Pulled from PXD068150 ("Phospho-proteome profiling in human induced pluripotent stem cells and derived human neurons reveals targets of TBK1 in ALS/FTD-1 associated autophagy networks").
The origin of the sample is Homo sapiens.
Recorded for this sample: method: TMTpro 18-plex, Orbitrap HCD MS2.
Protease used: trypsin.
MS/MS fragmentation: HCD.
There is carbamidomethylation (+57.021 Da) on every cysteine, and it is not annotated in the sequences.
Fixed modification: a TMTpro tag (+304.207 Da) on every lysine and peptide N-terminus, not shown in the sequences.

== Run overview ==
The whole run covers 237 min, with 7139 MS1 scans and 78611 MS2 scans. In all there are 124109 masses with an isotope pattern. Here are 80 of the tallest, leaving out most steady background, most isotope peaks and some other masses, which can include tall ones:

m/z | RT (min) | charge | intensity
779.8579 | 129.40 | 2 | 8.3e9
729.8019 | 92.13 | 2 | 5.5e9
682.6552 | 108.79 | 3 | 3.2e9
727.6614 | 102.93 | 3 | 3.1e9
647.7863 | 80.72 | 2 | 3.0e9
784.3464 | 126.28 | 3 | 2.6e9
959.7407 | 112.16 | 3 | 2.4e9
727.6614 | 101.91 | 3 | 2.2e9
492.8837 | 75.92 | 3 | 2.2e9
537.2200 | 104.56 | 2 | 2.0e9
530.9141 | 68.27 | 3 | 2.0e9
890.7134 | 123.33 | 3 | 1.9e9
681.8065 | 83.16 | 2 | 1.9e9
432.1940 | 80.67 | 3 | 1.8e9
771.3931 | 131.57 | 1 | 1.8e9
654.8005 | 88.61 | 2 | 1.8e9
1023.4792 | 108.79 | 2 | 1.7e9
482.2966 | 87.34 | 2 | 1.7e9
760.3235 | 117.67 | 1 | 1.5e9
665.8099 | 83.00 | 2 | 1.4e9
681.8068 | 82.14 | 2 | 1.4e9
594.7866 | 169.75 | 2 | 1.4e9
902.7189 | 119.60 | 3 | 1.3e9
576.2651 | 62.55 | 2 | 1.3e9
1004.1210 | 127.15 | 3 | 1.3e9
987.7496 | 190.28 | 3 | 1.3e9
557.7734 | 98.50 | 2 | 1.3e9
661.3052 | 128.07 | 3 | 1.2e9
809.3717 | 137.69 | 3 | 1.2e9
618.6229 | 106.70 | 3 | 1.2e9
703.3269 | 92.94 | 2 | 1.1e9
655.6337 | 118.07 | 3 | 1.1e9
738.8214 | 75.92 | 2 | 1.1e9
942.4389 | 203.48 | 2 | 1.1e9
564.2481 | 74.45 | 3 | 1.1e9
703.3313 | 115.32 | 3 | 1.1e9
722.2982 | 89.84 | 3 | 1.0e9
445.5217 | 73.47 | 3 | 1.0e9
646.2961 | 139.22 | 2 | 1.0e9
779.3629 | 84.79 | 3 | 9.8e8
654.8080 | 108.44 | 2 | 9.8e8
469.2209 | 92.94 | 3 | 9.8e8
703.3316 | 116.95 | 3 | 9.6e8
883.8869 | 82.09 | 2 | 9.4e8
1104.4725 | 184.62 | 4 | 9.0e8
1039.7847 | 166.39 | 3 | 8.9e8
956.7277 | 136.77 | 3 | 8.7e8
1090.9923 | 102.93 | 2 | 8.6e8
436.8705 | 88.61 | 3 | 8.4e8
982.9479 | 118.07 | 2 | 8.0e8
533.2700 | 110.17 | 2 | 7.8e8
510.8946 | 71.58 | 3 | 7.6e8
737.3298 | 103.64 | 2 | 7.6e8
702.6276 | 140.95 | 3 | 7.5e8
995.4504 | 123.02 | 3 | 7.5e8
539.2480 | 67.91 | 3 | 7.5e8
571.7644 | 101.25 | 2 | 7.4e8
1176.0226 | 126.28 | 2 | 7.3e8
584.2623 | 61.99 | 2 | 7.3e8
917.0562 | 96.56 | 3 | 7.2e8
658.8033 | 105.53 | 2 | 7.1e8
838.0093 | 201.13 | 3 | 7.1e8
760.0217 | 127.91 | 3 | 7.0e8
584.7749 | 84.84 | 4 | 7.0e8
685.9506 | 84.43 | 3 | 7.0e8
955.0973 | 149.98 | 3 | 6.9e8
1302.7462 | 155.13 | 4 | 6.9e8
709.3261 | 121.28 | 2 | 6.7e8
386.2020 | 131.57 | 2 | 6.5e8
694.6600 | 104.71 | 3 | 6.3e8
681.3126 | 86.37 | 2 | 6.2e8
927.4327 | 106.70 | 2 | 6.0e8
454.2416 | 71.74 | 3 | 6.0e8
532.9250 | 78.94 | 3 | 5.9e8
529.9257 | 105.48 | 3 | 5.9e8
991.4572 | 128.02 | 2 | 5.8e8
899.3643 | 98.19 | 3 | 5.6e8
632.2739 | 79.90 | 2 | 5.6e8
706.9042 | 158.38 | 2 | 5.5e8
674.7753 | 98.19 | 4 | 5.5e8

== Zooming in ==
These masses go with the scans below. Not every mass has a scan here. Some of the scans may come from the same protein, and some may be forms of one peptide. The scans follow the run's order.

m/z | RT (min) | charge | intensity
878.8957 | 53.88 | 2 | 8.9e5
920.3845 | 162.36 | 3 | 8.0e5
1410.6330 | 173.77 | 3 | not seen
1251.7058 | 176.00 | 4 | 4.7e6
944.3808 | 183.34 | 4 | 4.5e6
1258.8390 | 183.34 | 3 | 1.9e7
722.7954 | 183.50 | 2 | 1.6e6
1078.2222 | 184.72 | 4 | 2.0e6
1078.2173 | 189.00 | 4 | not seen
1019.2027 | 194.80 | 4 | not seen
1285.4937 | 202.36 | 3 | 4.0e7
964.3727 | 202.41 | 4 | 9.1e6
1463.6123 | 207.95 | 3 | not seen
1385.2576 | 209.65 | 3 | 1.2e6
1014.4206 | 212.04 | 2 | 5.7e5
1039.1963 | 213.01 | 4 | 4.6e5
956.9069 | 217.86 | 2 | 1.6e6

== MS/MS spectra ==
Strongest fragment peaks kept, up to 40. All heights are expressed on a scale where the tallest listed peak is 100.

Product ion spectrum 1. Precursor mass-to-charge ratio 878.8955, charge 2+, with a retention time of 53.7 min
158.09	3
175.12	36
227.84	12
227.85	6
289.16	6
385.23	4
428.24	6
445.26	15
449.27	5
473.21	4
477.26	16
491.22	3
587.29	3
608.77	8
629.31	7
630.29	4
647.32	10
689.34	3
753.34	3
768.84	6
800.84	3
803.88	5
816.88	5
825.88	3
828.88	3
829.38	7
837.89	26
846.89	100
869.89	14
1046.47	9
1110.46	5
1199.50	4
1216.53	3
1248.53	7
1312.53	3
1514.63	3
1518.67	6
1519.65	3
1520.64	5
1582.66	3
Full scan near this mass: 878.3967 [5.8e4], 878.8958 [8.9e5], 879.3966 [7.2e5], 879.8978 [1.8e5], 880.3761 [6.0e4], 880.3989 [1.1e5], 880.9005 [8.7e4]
Best match: GDM[Oxidation]EQNDSDNRR
Confidence: highly likely
Source protein: Ras GTPase-activating protein-binding protein 2 (G3BP2, Q9UN86)
What each peak is: [(158.09, "y1-NH3"), (175.12, "y1"), (428.24, "y3-NH3"), (445.26, "y3"), (449.27, "a2"), (473.21, "internal SDNR"), (477.26, "b2"), (629.31, "y5-H2O"), (630.29, "y5-NH3"), (647.32, "y5"), (689.34, "b4-CH4SO"), (753.34, "b4"), (846.89, "p-CH4SO^2"), (869.89, "p-H2O^2"), (1046.47, "b7-CH4SO"), (1110.46, "b7"), (1216.53, "y10-CH4SO"), (1248.53, "b9-CH4SO"), (1312.53, "b9"), (1518.67, "b11-CH4SO"), (1582.66, "b11")]

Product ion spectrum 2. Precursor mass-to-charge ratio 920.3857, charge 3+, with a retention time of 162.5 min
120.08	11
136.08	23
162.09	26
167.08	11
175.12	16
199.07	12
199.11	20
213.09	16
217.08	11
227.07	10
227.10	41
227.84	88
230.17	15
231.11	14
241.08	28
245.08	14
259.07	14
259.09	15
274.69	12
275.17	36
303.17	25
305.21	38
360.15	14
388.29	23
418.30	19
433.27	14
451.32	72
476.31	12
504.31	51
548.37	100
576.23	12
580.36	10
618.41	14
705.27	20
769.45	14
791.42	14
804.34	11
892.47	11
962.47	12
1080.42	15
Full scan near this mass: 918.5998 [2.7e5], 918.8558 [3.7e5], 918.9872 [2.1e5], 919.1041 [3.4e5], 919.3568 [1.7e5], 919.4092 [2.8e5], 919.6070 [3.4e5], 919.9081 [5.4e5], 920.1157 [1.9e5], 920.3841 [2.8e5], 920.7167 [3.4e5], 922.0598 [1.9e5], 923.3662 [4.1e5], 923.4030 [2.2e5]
Best match: unassigned

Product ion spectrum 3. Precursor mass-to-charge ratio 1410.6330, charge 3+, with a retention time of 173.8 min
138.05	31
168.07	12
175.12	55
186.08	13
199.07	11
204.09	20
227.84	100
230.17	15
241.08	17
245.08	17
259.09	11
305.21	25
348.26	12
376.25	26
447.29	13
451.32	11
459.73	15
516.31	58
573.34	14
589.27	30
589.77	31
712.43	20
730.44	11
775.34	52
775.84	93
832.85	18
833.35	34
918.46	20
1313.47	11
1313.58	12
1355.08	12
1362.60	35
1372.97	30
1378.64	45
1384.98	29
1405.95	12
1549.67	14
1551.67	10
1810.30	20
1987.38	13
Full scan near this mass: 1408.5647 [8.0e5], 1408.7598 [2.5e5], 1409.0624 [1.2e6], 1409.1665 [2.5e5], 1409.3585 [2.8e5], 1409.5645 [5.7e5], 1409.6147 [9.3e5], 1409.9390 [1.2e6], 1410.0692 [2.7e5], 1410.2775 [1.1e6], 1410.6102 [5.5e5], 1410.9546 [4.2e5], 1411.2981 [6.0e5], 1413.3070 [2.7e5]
Best match: AAS[Phospho]PVLQEDIDIEGVQSEGQDN[Deamidated]GAEDSGDTEDELRR
Confidence: highly likely
Source protein: DNA repair protein XRCC1 (XRCC1, P18887)
What each peak is: [(175.12, "y1"), (305.21, "whole tag"), (348.26, "a1"), (376.25, "b1"), (447.29, "b2"), (459.73, "y7^2"), (516.31, "b3-H3PO4"), (573.34, "y4"), (589.27, "y10^2"), (589.77, "y10^2 13C"), (712.43, "b5-H3PO4"), (775.34, "y14^2"), (775.84, "y14^2 13C"), (832.85, "y15^2"), (833.35, "y15^2 13C"), (918.46, "y7"), (1549.67, "y14")]

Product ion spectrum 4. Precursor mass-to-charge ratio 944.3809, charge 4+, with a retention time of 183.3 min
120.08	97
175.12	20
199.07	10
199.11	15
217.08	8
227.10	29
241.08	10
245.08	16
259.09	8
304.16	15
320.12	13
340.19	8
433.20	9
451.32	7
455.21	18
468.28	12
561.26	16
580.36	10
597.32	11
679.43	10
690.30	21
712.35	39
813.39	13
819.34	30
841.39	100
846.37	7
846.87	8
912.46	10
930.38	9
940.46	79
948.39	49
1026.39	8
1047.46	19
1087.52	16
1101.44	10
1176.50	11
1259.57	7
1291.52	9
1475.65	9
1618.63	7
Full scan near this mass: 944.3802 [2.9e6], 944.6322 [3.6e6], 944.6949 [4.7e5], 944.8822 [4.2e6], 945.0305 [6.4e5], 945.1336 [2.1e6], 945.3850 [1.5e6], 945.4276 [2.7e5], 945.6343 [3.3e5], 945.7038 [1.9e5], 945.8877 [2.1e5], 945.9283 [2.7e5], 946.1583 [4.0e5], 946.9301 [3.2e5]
Best match: YEDEVFGDSEPELDEES[Phospho]EDEVEEEQEER
Confidence: almost certain
Source protein: Ras GTPase-activating protein-binding protein 2 (G3BP2, Q9UN86)
What each peak is: [(120.08, "imm F"), (175.12, "y1"), (199.07, "internal SE-H2O"), (199.11, "internal EP-CO"), (217.08, "internal SE"), (227.10, "internal EP"), (241.08, "internal EE-H2O"), (245.08, "internal ED"), (259.09, "internal EE"), (304.16, "y2"), (320.12, "internal FGD"), (340.19, "internal PEL"), (433.20, "y3"), (455.21, "internal PELD"), (468.28, "b1"), (561.26, "y4"), (597.32, "b2"), (690.30, "y5"), (712.35, "b3"), (813.39, "a4"), (819.34, "y6"), (841.39, "b4"), (912.46, "a5"), (930.38, "y7-H2O"), (940.46, "b5"), (948.39, "y7"), (1047.46, "y8"), (1087.52, "b6"), (1101.44, "y18-H3PO4^2"), (1176.50, "y9"), (1259.57, "b8"), (1291.52, "y10"), (1475.65, "b10"), (1618.63, "y13-H3PO4")]

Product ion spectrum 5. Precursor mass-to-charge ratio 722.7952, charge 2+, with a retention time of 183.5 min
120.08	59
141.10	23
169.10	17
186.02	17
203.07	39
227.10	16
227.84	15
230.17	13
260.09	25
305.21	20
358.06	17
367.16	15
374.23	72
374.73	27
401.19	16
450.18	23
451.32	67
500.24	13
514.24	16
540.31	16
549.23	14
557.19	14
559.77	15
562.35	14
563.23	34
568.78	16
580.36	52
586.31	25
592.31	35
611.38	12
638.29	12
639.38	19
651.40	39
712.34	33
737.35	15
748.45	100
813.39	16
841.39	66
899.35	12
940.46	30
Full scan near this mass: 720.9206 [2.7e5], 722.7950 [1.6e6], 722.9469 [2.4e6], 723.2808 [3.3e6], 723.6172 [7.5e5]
Relative to scan 4, the neutral mass is about 2329.92 Da lighter. The peaks in common include that scan's b3, b4 and b5.
Best match: YEDEVFGDS[Phospho]
Confidence: almost certain
Source protein: Ras GTPase-activating protein-binding protein 2 (G3BP2, Q9UN86)
What each peak is: [(120.08, "imm F"), (186.02, "y1"), (203.07, "y2-H3PO4"), (260.09, "y3-H3PO4"), (305.21, "whole tag"), (358.06, "y3"), (712.34, "b3"), (813.39, "a4"), (841.39, "b4"), (940.46, "b5")]

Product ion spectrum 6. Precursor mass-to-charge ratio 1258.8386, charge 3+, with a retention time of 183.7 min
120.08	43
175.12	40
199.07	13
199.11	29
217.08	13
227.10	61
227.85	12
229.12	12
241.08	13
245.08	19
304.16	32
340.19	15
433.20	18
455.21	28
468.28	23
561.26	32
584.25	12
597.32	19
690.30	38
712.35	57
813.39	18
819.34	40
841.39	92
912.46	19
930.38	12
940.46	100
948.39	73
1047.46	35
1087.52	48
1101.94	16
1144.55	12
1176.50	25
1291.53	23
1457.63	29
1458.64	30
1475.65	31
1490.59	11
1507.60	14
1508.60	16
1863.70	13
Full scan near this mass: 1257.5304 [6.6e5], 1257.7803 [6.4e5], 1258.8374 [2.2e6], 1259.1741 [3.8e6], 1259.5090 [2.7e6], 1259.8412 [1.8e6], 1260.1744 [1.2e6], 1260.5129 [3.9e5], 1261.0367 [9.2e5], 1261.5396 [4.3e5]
The same neutral mass as scan 4, in a different charge state and at about the same time. A modification may sit on another residue here, which would move the fragments between the two sites. The peaks in common include scan 4's y3, y4, y5, y6, y7, y8, y9 and y10.
Best match: YEDEVFGDS[Phospho]EPELDEESEDEVEEEQEER
Confidence: highly likely
Close rivals: YEDEVFGDSEPELDEES[Phospho]EDEVEEEQEER (less likely)
Localization is not certain.
Source protein: Ras GTPase-activating protein-binding protein 2 (G3BP2, Q9UN86)
What each peak is (first sequence): [(120.08, "imm F"), (175.12, "y1"), (199.07, "internal ES-H2O"), (199.11, "internal EP-CO"), (217.08, "internal ES"), (227.10, "internal EP"), (229.12, "internal EV"), (245.08, "internal ED"), (304.16, "y2"), (340.19, "internal PEL"), (433.20, "y3"), (455.21, "internal PELD"), (468.28, "b1"), (561.26, "y4"), (584.25, "internal PELDE"), (597.32, "b2"), (690.30, "y5"), (712.35, "b3"), (813.39, "a4"), (819.34, "y6"), (841.39, "b4"), (912.46, "a5"), (930.38, "y7-H2O"), (940.46, "b5"), (948.39, "y7"), (1047.46, "y8"), (1087.52, "b6"), (1101.94, "y18-NH3^2"), (1144.55, "b7"), (1176.50, "y9"), (1291.53, "y10"), (1457.63, "b10-H3PO4"), (1458.64, "b10-H3PO4 13C"), (1507.60, "y12"), (1508.60, "y12 13C")]

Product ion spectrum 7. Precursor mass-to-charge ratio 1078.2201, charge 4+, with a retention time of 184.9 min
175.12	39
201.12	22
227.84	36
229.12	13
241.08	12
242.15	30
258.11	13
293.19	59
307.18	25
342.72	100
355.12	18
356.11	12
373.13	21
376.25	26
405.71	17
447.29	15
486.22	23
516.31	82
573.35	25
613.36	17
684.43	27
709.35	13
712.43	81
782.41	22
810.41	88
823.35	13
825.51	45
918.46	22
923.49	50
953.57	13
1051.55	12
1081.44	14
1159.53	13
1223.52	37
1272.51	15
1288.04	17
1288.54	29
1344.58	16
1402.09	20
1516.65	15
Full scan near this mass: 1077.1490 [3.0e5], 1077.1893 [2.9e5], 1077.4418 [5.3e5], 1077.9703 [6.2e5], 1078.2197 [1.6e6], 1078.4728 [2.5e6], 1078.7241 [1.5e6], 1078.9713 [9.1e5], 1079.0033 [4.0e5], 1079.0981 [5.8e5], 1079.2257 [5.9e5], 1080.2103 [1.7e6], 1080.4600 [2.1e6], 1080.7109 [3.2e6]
Best match: AAS[Phospho]PVLQEDIDIEGVQSEGQDNGAEDS[Phospho]GDTEDELRR with an M+1 precursor
Confidence: highly likely
Source protein: DNA repair protein XRCC1 (XRCC1, P18887)
What each peak is: [(175.12, "y1"), (201.12, "internal DI-CO"), (229.12, "internal DI"), (242.15, "internal LQ"), (258.11, "internal QE"), (355.12, "internal QED-H2O"), (373.13, "internal QED"), (376.25, "b1"), (447.29, "b2"), (486.22, "internal LQED"), (516.31, "b3-H3PO4"), (573.35, "y4"), (613.36, "b4-H3PO4"), (712.43, "b5-H3PO4"), (782.41, "a5"), (810.41, "b5"), (823.35, "y15-H3PO4^2"), (825.51, "b6-H3PO4"), (918.46, "y7"), (923.49, "b6"), (953.57, "b7-H3PO4"), (1051.55, "b7"), (1081.44, "y20-H3PO4^2"), (1159.53, "y10-H3PO4"), (1223.52, "y23-H3PO4^2"), (1272.51, "y23^2"), (1288.04, "y24-H3PO4^2"), (1288.54, "y24-H3PO4^2 13C"), (1344.58, "y25-H3PO4^2"), (1402.09, "y26-H3PO4^2")]

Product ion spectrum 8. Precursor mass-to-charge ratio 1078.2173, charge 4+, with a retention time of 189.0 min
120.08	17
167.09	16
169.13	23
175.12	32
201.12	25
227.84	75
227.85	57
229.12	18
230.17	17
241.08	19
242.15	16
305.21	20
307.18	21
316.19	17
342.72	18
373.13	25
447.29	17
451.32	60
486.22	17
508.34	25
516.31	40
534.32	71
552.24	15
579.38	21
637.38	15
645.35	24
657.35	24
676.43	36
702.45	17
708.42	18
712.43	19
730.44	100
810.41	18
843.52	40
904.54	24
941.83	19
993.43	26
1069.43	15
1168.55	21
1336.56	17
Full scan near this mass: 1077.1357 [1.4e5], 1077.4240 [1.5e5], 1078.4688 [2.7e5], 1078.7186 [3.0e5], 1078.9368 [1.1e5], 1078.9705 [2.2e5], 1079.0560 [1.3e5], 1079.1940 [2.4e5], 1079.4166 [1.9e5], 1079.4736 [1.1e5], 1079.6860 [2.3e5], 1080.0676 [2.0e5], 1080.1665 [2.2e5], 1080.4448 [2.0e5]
Best match: AASPVLQEDIDIEGVQS[Phospho]EGQDN[Deamidated]GAEDS[Phospho]GDTEDELRR
Confidence: about even
Source protein: DNA repair protein XRCC1 (XRCC1, P18887), if the peptide is right
What each peak is: [(175.12, "y1"), (305.21, "whole tag"), (373.13, "internal QED"), (447.29, "b2"), (486.22, "internal LQED"), (516.31, "b3-H2O"), (534.32, "b3"), (702.45, "a5"), (712.43, "b5-H2O"), (730.44, "b5"), (843.52, "b6")]

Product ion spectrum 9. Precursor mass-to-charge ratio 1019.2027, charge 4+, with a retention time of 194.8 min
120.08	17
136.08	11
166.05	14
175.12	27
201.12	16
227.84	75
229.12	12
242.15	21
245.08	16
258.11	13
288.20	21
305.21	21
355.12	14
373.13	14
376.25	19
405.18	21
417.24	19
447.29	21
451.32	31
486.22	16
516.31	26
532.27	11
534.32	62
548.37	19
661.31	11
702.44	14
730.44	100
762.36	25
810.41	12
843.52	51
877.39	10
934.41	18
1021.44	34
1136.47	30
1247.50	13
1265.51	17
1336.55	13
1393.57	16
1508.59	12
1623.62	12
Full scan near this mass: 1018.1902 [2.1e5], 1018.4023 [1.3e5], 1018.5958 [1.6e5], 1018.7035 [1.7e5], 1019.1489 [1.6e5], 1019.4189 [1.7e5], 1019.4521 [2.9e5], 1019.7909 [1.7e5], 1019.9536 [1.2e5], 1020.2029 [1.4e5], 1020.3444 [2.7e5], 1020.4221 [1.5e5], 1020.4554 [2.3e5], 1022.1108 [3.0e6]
Compared with scan 3, this peptide measures about 156.10 Da lighter. The peaks in common include scan 3's b1, b2 and y1. Moved by the same mass: that scan's y4 to 417.24 (y3 here), y7 to 762.36 (y6 here), y14 to 1393.57 (y13 here).
Best match: AASPVLQEDIDIEGVQS[Phospho]EGQDN[Deamidated]GAEDSGDTEDELR
Confidence: highly likely
Source protein: DNA repair protein XRCC1 (XRCC1, P18887)
What each peak is: [(175.12, "y1"), (201.12, "internal DI-CO"), (229.12, "internal DI"), (242.15, "internal LQ"), (245.08, "internal ED"), (258.11, "internal QE"), (288.20, "y2"), (305.21, "whole tag"), (355.12, "internal QED-H2O"), (373.13, "internal QED"), (376.25, "b1"), (417.24, "y3"), (447.29, "b2"), (486.22, "internal LQED"), (516.31, "b3-H2O"), (532.27, "y4"), (534.32, "b3"), (661.31, "y5"), (702.44, "a5"), (730.44, "b5"), (762.36, "y6"), (843.52, "b6"), (877.39, "y7"), (934.41, "y8"), (1021.44, "y9"), (1136.47, "y10"), (1247.50, "y11-H2O"), (1265.51, "y11"), (1336.55, "y12"), (1393.57, "y13"), (1508.59, "y14"), (1623.62, "y15")]

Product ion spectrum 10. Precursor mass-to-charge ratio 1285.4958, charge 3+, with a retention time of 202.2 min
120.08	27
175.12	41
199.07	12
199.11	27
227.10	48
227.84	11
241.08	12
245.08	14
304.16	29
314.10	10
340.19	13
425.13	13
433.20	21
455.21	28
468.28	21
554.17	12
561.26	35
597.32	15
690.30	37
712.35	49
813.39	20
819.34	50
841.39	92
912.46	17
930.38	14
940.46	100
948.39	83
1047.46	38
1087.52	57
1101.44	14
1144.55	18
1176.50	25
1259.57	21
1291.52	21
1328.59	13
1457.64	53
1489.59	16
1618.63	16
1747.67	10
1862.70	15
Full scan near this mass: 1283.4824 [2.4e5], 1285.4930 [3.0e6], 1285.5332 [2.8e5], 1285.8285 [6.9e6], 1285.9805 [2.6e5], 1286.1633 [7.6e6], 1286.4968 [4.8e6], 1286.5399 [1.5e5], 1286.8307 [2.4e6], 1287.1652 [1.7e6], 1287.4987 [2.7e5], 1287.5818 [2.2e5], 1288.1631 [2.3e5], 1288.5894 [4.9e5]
Against scan 4, the neutral mass is about 79.97 Da heavier. Shared peaks include that scan's y3, y4, y5, y6, y7, y8, y9 and y10.
Best match: YEDEVFGDS[Phospho]EPELDEES[Phospho]EDEVEEEQEER
Confidence: almost certain
Source protein: Ras GTPase-activating protein-binding protein 2 (G3BP2, Q9UN86)
What each peak is: [(120.08, "imm F"), (175.12, "y1"), (199.11, "internal EP-CO"), (227.10, "internal EP"), (245.08, "internal ED"), (304.16, "y2"), (340.19, "internal PEL"), (433.20, "y3"), (455.21, "internal PELD"), (468.28, "b1"), (561.26, "y4"), (597.32, "b2"), (690.30, "y5"), (712.35, "b3"), (813.39, "a4"), (819.34, "y6"), (841.39, "b4"), (912.46, "a5"), (930.38, "y7-H2O"), (940.46, "b5"), (948.39, "y7"), (1047.46, "y8"), (1087.52, "b6"), (1101.44, "y18-H3PO4^2"), (1144.55, "b7"), (1176.50, "y9"), (1259.57, "b8"), (1291.52, "y10"), (1328.59, "b9-H3PO4"), (1457.64, "b10-H3PO4"), (1489.59, "y12-H3PO4"), (1618.63, "y13-H3PO4"), (1747.67, "y14-H3PO4"), (1862.70, "y15-H3PO4")]

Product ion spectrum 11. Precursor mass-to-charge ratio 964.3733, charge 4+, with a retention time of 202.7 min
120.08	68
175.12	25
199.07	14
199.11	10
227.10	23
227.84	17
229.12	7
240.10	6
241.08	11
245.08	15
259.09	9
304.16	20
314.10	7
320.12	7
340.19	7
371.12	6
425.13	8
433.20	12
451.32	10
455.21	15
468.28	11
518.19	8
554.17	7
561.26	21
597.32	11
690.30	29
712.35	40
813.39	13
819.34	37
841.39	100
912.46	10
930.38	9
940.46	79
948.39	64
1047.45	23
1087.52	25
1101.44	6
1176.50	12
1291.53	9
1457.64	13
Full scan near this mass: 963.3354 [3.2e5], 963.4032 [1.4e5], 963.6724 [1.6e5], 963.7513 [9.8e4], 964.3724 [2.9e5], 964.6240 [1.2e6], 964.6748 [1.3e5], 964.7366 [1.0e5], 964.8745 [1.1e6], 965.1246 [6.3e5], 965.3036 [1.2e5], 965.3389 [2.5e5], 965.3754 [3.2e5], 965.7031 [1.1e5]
The same neutral mass as scan 10, in a different charge state. Recurring here: scan 10's y3, y4, y5, y6, y7, y8, y9 and y10.
Best match: YEDEVFGDS[Phospho]EPELDEES[Phospho]EDEVEEEQEER
Confidence: almost certain
Source protein: Ras GTPase-activating protein-binding protein 2 (G3BP2, Q9UN86)
What each peak is: [(120.08, "imm F"), (175.12, "y1"), (199.11, "internal EP-CO"), (227.10, "internal EP"), (229.12, "internal EV"), (241.08, "internal EE-H2O"), (245.08, "internal ED"), (259.09, "internal EE"), (304.16, "y2"), (320.12, "internal FGD"), (340.19, "internal PEL"), (433.20, "y3"), (455.21, "internal PELD"), (468.28, "b1"), (561.26, "y4"), (597.32, "b2"), (690.30, "y5"), (712.35, "b3"), (813.39, "a4"), (819.34, "y6"), (841.39, "b4"), (912.46, "a5"), (930.38, "y7-H2O"), (940.46, "b5"), (948.39, "y7"), (1047.45, "y8"), (1087.52, "b6"), (1101.44, "y18-H3PO4^2"), (1176.50, "y9"), (1291.53, "y10"), (1457.64, "b10-H3PO4")]

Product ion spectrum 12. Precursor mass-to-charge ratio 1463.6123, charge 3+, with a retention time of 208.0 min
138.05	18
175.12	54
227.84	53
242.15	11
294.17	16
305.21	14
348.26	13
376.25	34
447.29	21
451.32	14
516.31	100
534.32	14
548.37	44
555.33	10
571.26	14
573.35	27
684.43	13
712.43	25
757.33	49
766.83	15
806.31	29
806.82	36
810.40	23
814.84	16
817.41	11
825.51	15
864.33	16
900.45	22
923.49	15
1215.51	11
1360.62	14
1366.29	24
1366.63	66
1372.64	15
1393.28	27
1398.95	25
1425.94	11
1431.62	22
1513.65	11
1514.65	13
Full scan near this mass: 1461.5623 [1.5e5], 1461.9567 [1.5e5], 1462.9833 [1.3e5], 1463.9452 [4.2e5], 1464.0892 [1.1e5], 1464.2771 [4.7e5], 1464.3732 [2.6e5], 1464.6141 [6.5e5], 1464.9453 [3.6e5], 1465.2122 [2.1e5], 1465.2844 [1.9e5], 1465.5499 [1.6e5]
Compared with scan 3, the neutral mass is about 158.94 Da heavier. Shared peaks include that scan's b1, b2, y1 and y4.
Best match: AAS[Phospho]PVLQEDIDIEGVQSEGQDNGAEDS[Phospho]GDT[Phospho]EDELRR
Confidence: about even
Close rivals: AAS[Phospho]PVLQEDIDIEGVQS[Phospho]EGQDNGAEDSGDT[Phospho]EDELRR (less likely); AAS[Phospho]PVLQEDIDIEGVQS[Phospho]EGQDNGAEDS[Phospho]GDTEDELRR (less likely)
Localization is not certain.
Source protein: DNA repair protein XRCC1 (XRCC1, P18887)
What each peak is (first sequence): [(175.12, "y1"), (242.15, "internal LQ"), (305.21, "whole tag"), (348.26, "a1"), (376.25, "b1"), (447.29, "b2"), (516.31, "b3-H3PO4"), (555.33, "y4-H2O"), (573.35, "y4"), (712.43, "b5-H3PO4"), (806.31, "y14-H3PO4^2"), (806.82, "y14-H3PO4^2 13C"), (810.40, "b5"), (817.41, "y6"), (825.51, "b6-H3PO4"), (900.45, "y7-H3PO4"), (923.49, "b6")]

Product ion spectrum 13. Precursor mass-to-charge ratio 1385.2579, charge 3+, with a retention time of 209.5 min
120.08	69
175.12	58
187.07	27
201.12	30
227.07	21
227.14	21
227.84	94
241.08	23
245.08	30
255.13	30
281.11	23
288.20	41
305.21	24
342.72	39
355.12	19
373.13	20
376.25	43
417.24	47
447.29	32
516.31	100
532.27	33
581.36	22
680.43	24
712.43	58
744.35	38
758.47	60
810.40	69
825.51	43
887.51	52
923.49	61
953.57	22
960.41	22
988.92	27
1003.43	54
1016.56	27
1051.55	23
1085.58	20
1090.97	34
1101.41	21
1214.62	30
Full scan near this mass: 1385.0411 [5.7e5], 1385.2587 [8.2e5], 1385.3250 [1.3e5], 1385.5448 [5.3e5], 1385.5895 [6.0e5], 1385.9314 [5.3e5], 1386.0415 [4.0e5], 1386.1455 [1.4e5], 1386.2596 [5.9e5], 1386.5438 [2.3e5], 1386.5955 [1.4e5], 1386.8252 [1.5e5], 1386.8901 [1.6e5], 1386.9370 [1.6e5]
Best match: AAS[Phospho]PVLQEDIDIEGVQSEGQDNGAEDSGDT[Phospho]EDELR with an M+1 precursor
Confidence: highly likely
Source protein: DNA repair protein XRCC1 (XRCC1, P18887)
What each peak is: [(175.12, "y1"), (187.07, "internal EG"), (227.07, "internal ED-H2O"), (245.08, "internal ED"), (288.20, "y2"), (305.21, "whole tag"), (355.12, "internal QED-H2O"), (373.13, "internal QED"), (376.25, "b1"), (417.24, "y3"), (447.29, "b2"), (516.31, "b3-H3PO4"), (532.27, "y4"), (712.43, "b5-H3PO4"), (744.35, "y6-H3PO4"), (810.40, "b5"), (825.51, "b6-H3PO4"), (923.49, "b6"), (953.57, "b7-H3PO4"), (1003.43, "y9-H3PO4"), (1051.55, "b7"), (1101.41, "y9")]

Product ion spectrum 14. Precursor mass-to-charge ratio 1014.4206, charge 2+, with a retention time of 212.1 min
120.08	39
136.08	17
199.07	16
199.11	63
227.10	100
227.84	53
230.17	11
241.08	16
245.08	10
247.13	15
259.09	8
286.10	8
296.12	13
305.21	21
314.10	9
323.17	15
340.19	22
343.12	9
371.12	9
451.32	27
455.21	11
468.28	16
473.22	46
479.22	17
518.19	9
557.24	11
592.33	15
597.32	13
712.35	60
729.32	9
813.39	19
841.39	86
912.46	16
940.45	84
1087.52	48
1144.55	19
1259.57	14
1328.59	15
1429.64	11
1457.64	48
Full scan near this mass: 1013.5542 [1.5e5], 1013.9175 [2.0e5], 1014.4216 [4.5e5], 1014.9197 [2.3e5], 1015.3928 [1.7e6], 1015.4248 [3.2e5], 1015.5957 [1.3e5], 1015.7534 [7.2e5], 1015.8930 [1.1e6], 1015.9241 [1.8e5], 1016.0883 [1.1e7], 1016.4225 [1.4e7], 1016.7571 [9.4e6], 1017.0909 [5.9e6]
Against scan 5, this peptide measures about 583.25 Da heavier. The peaks in common include scan 5's b3, b4 and b5.
Best match: YEDEVFGDS[Phospho]EPELD
Confidence: almost certain
Source protein: Ras GTPase-activating protein-binding protein 2 (G3BP2, Q9UN86)
What each peak is: [(120.08, "imm F"), (136.08, "imm Y"), (199.11, "internal EP-CO"), (227.10, "internal EP"), (245.08, "internal ED"), (247.13, "y2"), (305.21, "whole tag"), (340.19, "internal PEL"), (455.21, "y4-H2O"), (468.28, "b1"), (473.22, "y4"), (597.32, "b2"), (712.35, "b3"), (813.39, "a4"), (841.39, "b4"), (912.46, "a5"), (940.45, "b5"), (1087.52, "b6"), (1144.55, "b7"), (1259.57, "b8"), (1328.59, "b9-H3PO4"), (1457.64, "b10-H3PO4")]

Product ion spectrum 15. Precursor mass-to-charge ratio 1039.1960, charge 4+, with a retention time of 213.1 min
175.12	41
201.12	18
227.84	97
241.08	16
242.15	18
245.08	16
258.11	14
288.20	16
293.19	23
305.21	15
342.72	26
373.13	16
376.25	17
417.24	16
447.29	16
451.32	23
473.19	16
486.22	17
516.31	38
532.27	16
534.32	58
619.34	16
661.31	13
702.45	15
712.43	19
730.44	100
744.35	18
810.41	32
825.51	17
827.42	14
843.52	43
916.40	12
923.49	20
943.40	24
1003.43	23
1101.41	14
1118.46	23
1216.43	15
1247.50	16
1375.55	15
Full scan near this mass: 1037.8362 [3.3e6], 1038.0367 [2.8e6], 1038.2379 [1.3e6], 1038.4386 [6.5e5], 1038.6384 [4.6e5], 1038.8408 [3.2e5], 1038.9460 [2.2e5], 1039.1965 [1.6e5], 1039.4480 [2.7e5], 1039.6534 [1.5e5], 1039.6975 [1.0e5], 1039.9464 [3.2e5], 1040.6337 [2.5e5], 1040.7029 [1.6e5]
Best match: AAS[Phospho]PVLQEDIDIEGVQSEGQDNGAEDSGDT[Phospho]EDELR with an M+1 precursor
Confidence: highly likely
Source protein: DNA repair protein XRCC1 (XRCC1, P18887)
What each peak is: [(175.12, "y1"), (242.15, "internal LQ"), (245.08, "internal ED"), (258.11, "internal QE"), (288.20, "y2"), (305.21, "whole tag"), (373.13, "internal QED"), (376.25, "b1"), (417.24, "y3"), (447.29, "b2"), (473.19, "internal EDID"), (486.22, "internal LQED"), (516.31, "b3-H3PO4"), (532.27, "y4"), (661.31, "y5"), (712.43, "b5-H3PO4"), (744.35, "y6-H3PO4"), (810.41, "b5"), (825.51, "b6-H3PO4"), (916.40, "y8-H3PO4"), (923.49, "b6"), (1003.43, "y9-H3PO4"), (1101.41, "y9"), (1118.46, "y10-H3PO4"), (1216.43, "y10"), (1247.50, "y11-H3PO4"), (1375.55, "y13-H3PO4")]

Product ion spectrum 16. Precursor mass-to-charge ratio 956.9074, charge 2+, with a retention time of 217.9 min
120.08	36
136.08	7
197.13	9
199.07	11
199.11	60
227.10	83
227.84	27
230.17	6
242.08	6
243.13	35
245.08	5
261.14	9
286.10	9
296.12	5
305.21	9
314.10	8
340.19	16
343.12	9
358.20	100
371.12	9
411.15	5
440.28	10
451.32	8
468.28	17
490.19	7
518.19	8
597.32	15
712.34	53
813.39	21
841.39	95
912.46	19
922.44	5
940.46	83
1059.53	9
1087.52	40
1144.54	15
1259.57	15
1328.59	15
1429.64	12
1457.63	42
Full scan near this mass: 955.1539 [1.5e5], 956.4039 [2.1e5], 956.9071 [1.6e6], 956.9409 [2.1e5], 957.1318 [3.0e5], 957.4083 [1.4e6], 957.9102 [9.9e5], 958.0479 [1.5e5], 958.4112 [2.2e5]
Compared with scan 14, this peptide measures about 115.03 Da lighter. Shared peaks include that scan's b1, b2, b3, b4, b5, b6, b7 and b8. Moved by the same mass: scan 14's y4 to 358.20 (y3 here).
Best match: YEDEVFGDS[Phospho]EPEL
Confidence: almost certain
Source protein: Ras GTPase-activating protein-binding protein 2 (G3BP2, Q9UN86)
What each peak is: [(120.08, "imm F"), (136.08, "imm Y"), (199.11, "internal EP-CO"), (227.10, "internal EP"), (243.13, "y2-H2O"), (245.08, "internal ED"), (261.14, "y2"), (305.21, "whole tag"), (340.19, "y3-H2O"), (358.20, "y3"), (440.28, "a1"), (468.28, "b1"), (597.32, "b2"), (712.34, "b3"), (813.39, "a4"), (841.39, "b4"), (912.46, "a5"), (922.44, "b5-H2O"), (940.46, "b5"), (1059.53, "a6"), (1087.52, "b6"), (1144.54, "b7"), (1259.57, "b8"), (1328.59, "b9-H3PO4"), (1457.63, "b10-H3PO4")]

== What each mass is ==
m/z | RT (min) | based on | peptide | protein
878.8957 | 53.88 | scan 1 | GDM[Oxidation]EQNDSDNRR | G3BP2
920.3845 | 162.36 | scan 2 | unknown | -
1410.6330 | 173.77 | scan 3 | AAS[Phospho]PVLQEDIDIEGVQSEGQDN[Deamidated]GAEDSGDTEDELRR | XRCC1
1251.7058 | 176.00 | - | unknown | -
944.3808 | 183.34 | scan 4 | YEDEVFGDSEPELDEES[Phospho]EDEVEEEQEER | G3BP2
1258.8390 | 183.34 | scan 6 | YEDEVFGDS[Phospho]EPELDEESEDEVEEEQEER (site uncertain) | G3BP2
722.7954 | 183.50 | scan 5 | YEDEVFGDS[Phospho] | G3BP2
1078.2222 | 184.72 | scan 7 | AAS[Phospho]PVLQEDIDIEGVQSEGQDNGAEDS[Phospho]GDTEDELRR with an M+1 precursor | XRCC1
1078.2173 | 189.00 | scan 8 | AASPVLQEDIDIEGVQS[Phospho]EGQDN[Deamidated]GAEDS[Phospho]GDTEDELRR (only a guess) | XRCC1, if the peptide is right
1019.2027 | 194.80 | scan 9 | AASPVLQEDIDIEGVQS[Phospho]EGQDN[Deamidated]GAEDSGDTEDELR | XRCC1
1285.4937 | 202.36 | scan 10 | YEDEVFGDS[Phospho]EPELDEES[Phospho]EDEVEEEQEER | G3BP2
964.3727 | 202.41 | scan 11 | YEDEVFGDS[Phospho]EPELDEES[Phospho]EDEVEEEQEER | G3BP2
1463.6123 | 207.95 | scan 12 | AAS[Phospho]PVLQEDIDIEGVQSEGQDNGAEDS[Phospho]GDT[Phospho]EDELRR (site uncertain) | XRCC1
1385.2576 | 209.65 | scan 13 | AAS[Phospho]PVLQEDIDIEGVQSEGQDNGAEDSGDT[Phospho]EDELR with an M+1 precursor | XRCC1
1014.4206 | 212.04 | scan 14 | YEDEVFGDS[Phospho]EPELD | G3BP2
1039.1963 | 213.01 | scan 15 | AAS[Phospho]PVLQEDIDIEGVQSEGQDNGAEDSGDT[Phospho]EDELR with an M+1 precursor | XRCC1
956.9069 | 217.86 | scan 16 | YEDEVFGDS[Phospho]EPEL | G3BP2

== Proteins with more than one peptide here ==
- Scans 1, 4, 5, 6, 10, 11, 14 and 16: 5 peptides of Ras GTPase-activating protein-binding protein 2 (G3BP2, Q9UN86). These scans cover residues 133-160 and 312-323 of its 482 residues.
- Scans 3, 7, 9, 12, 13 and 15: 2 peptides of DNA repair protein XRCC1 (XRCC1, P18887). These scans cover residues 459-494 of its 633 residues. Scan 8 may belong here too.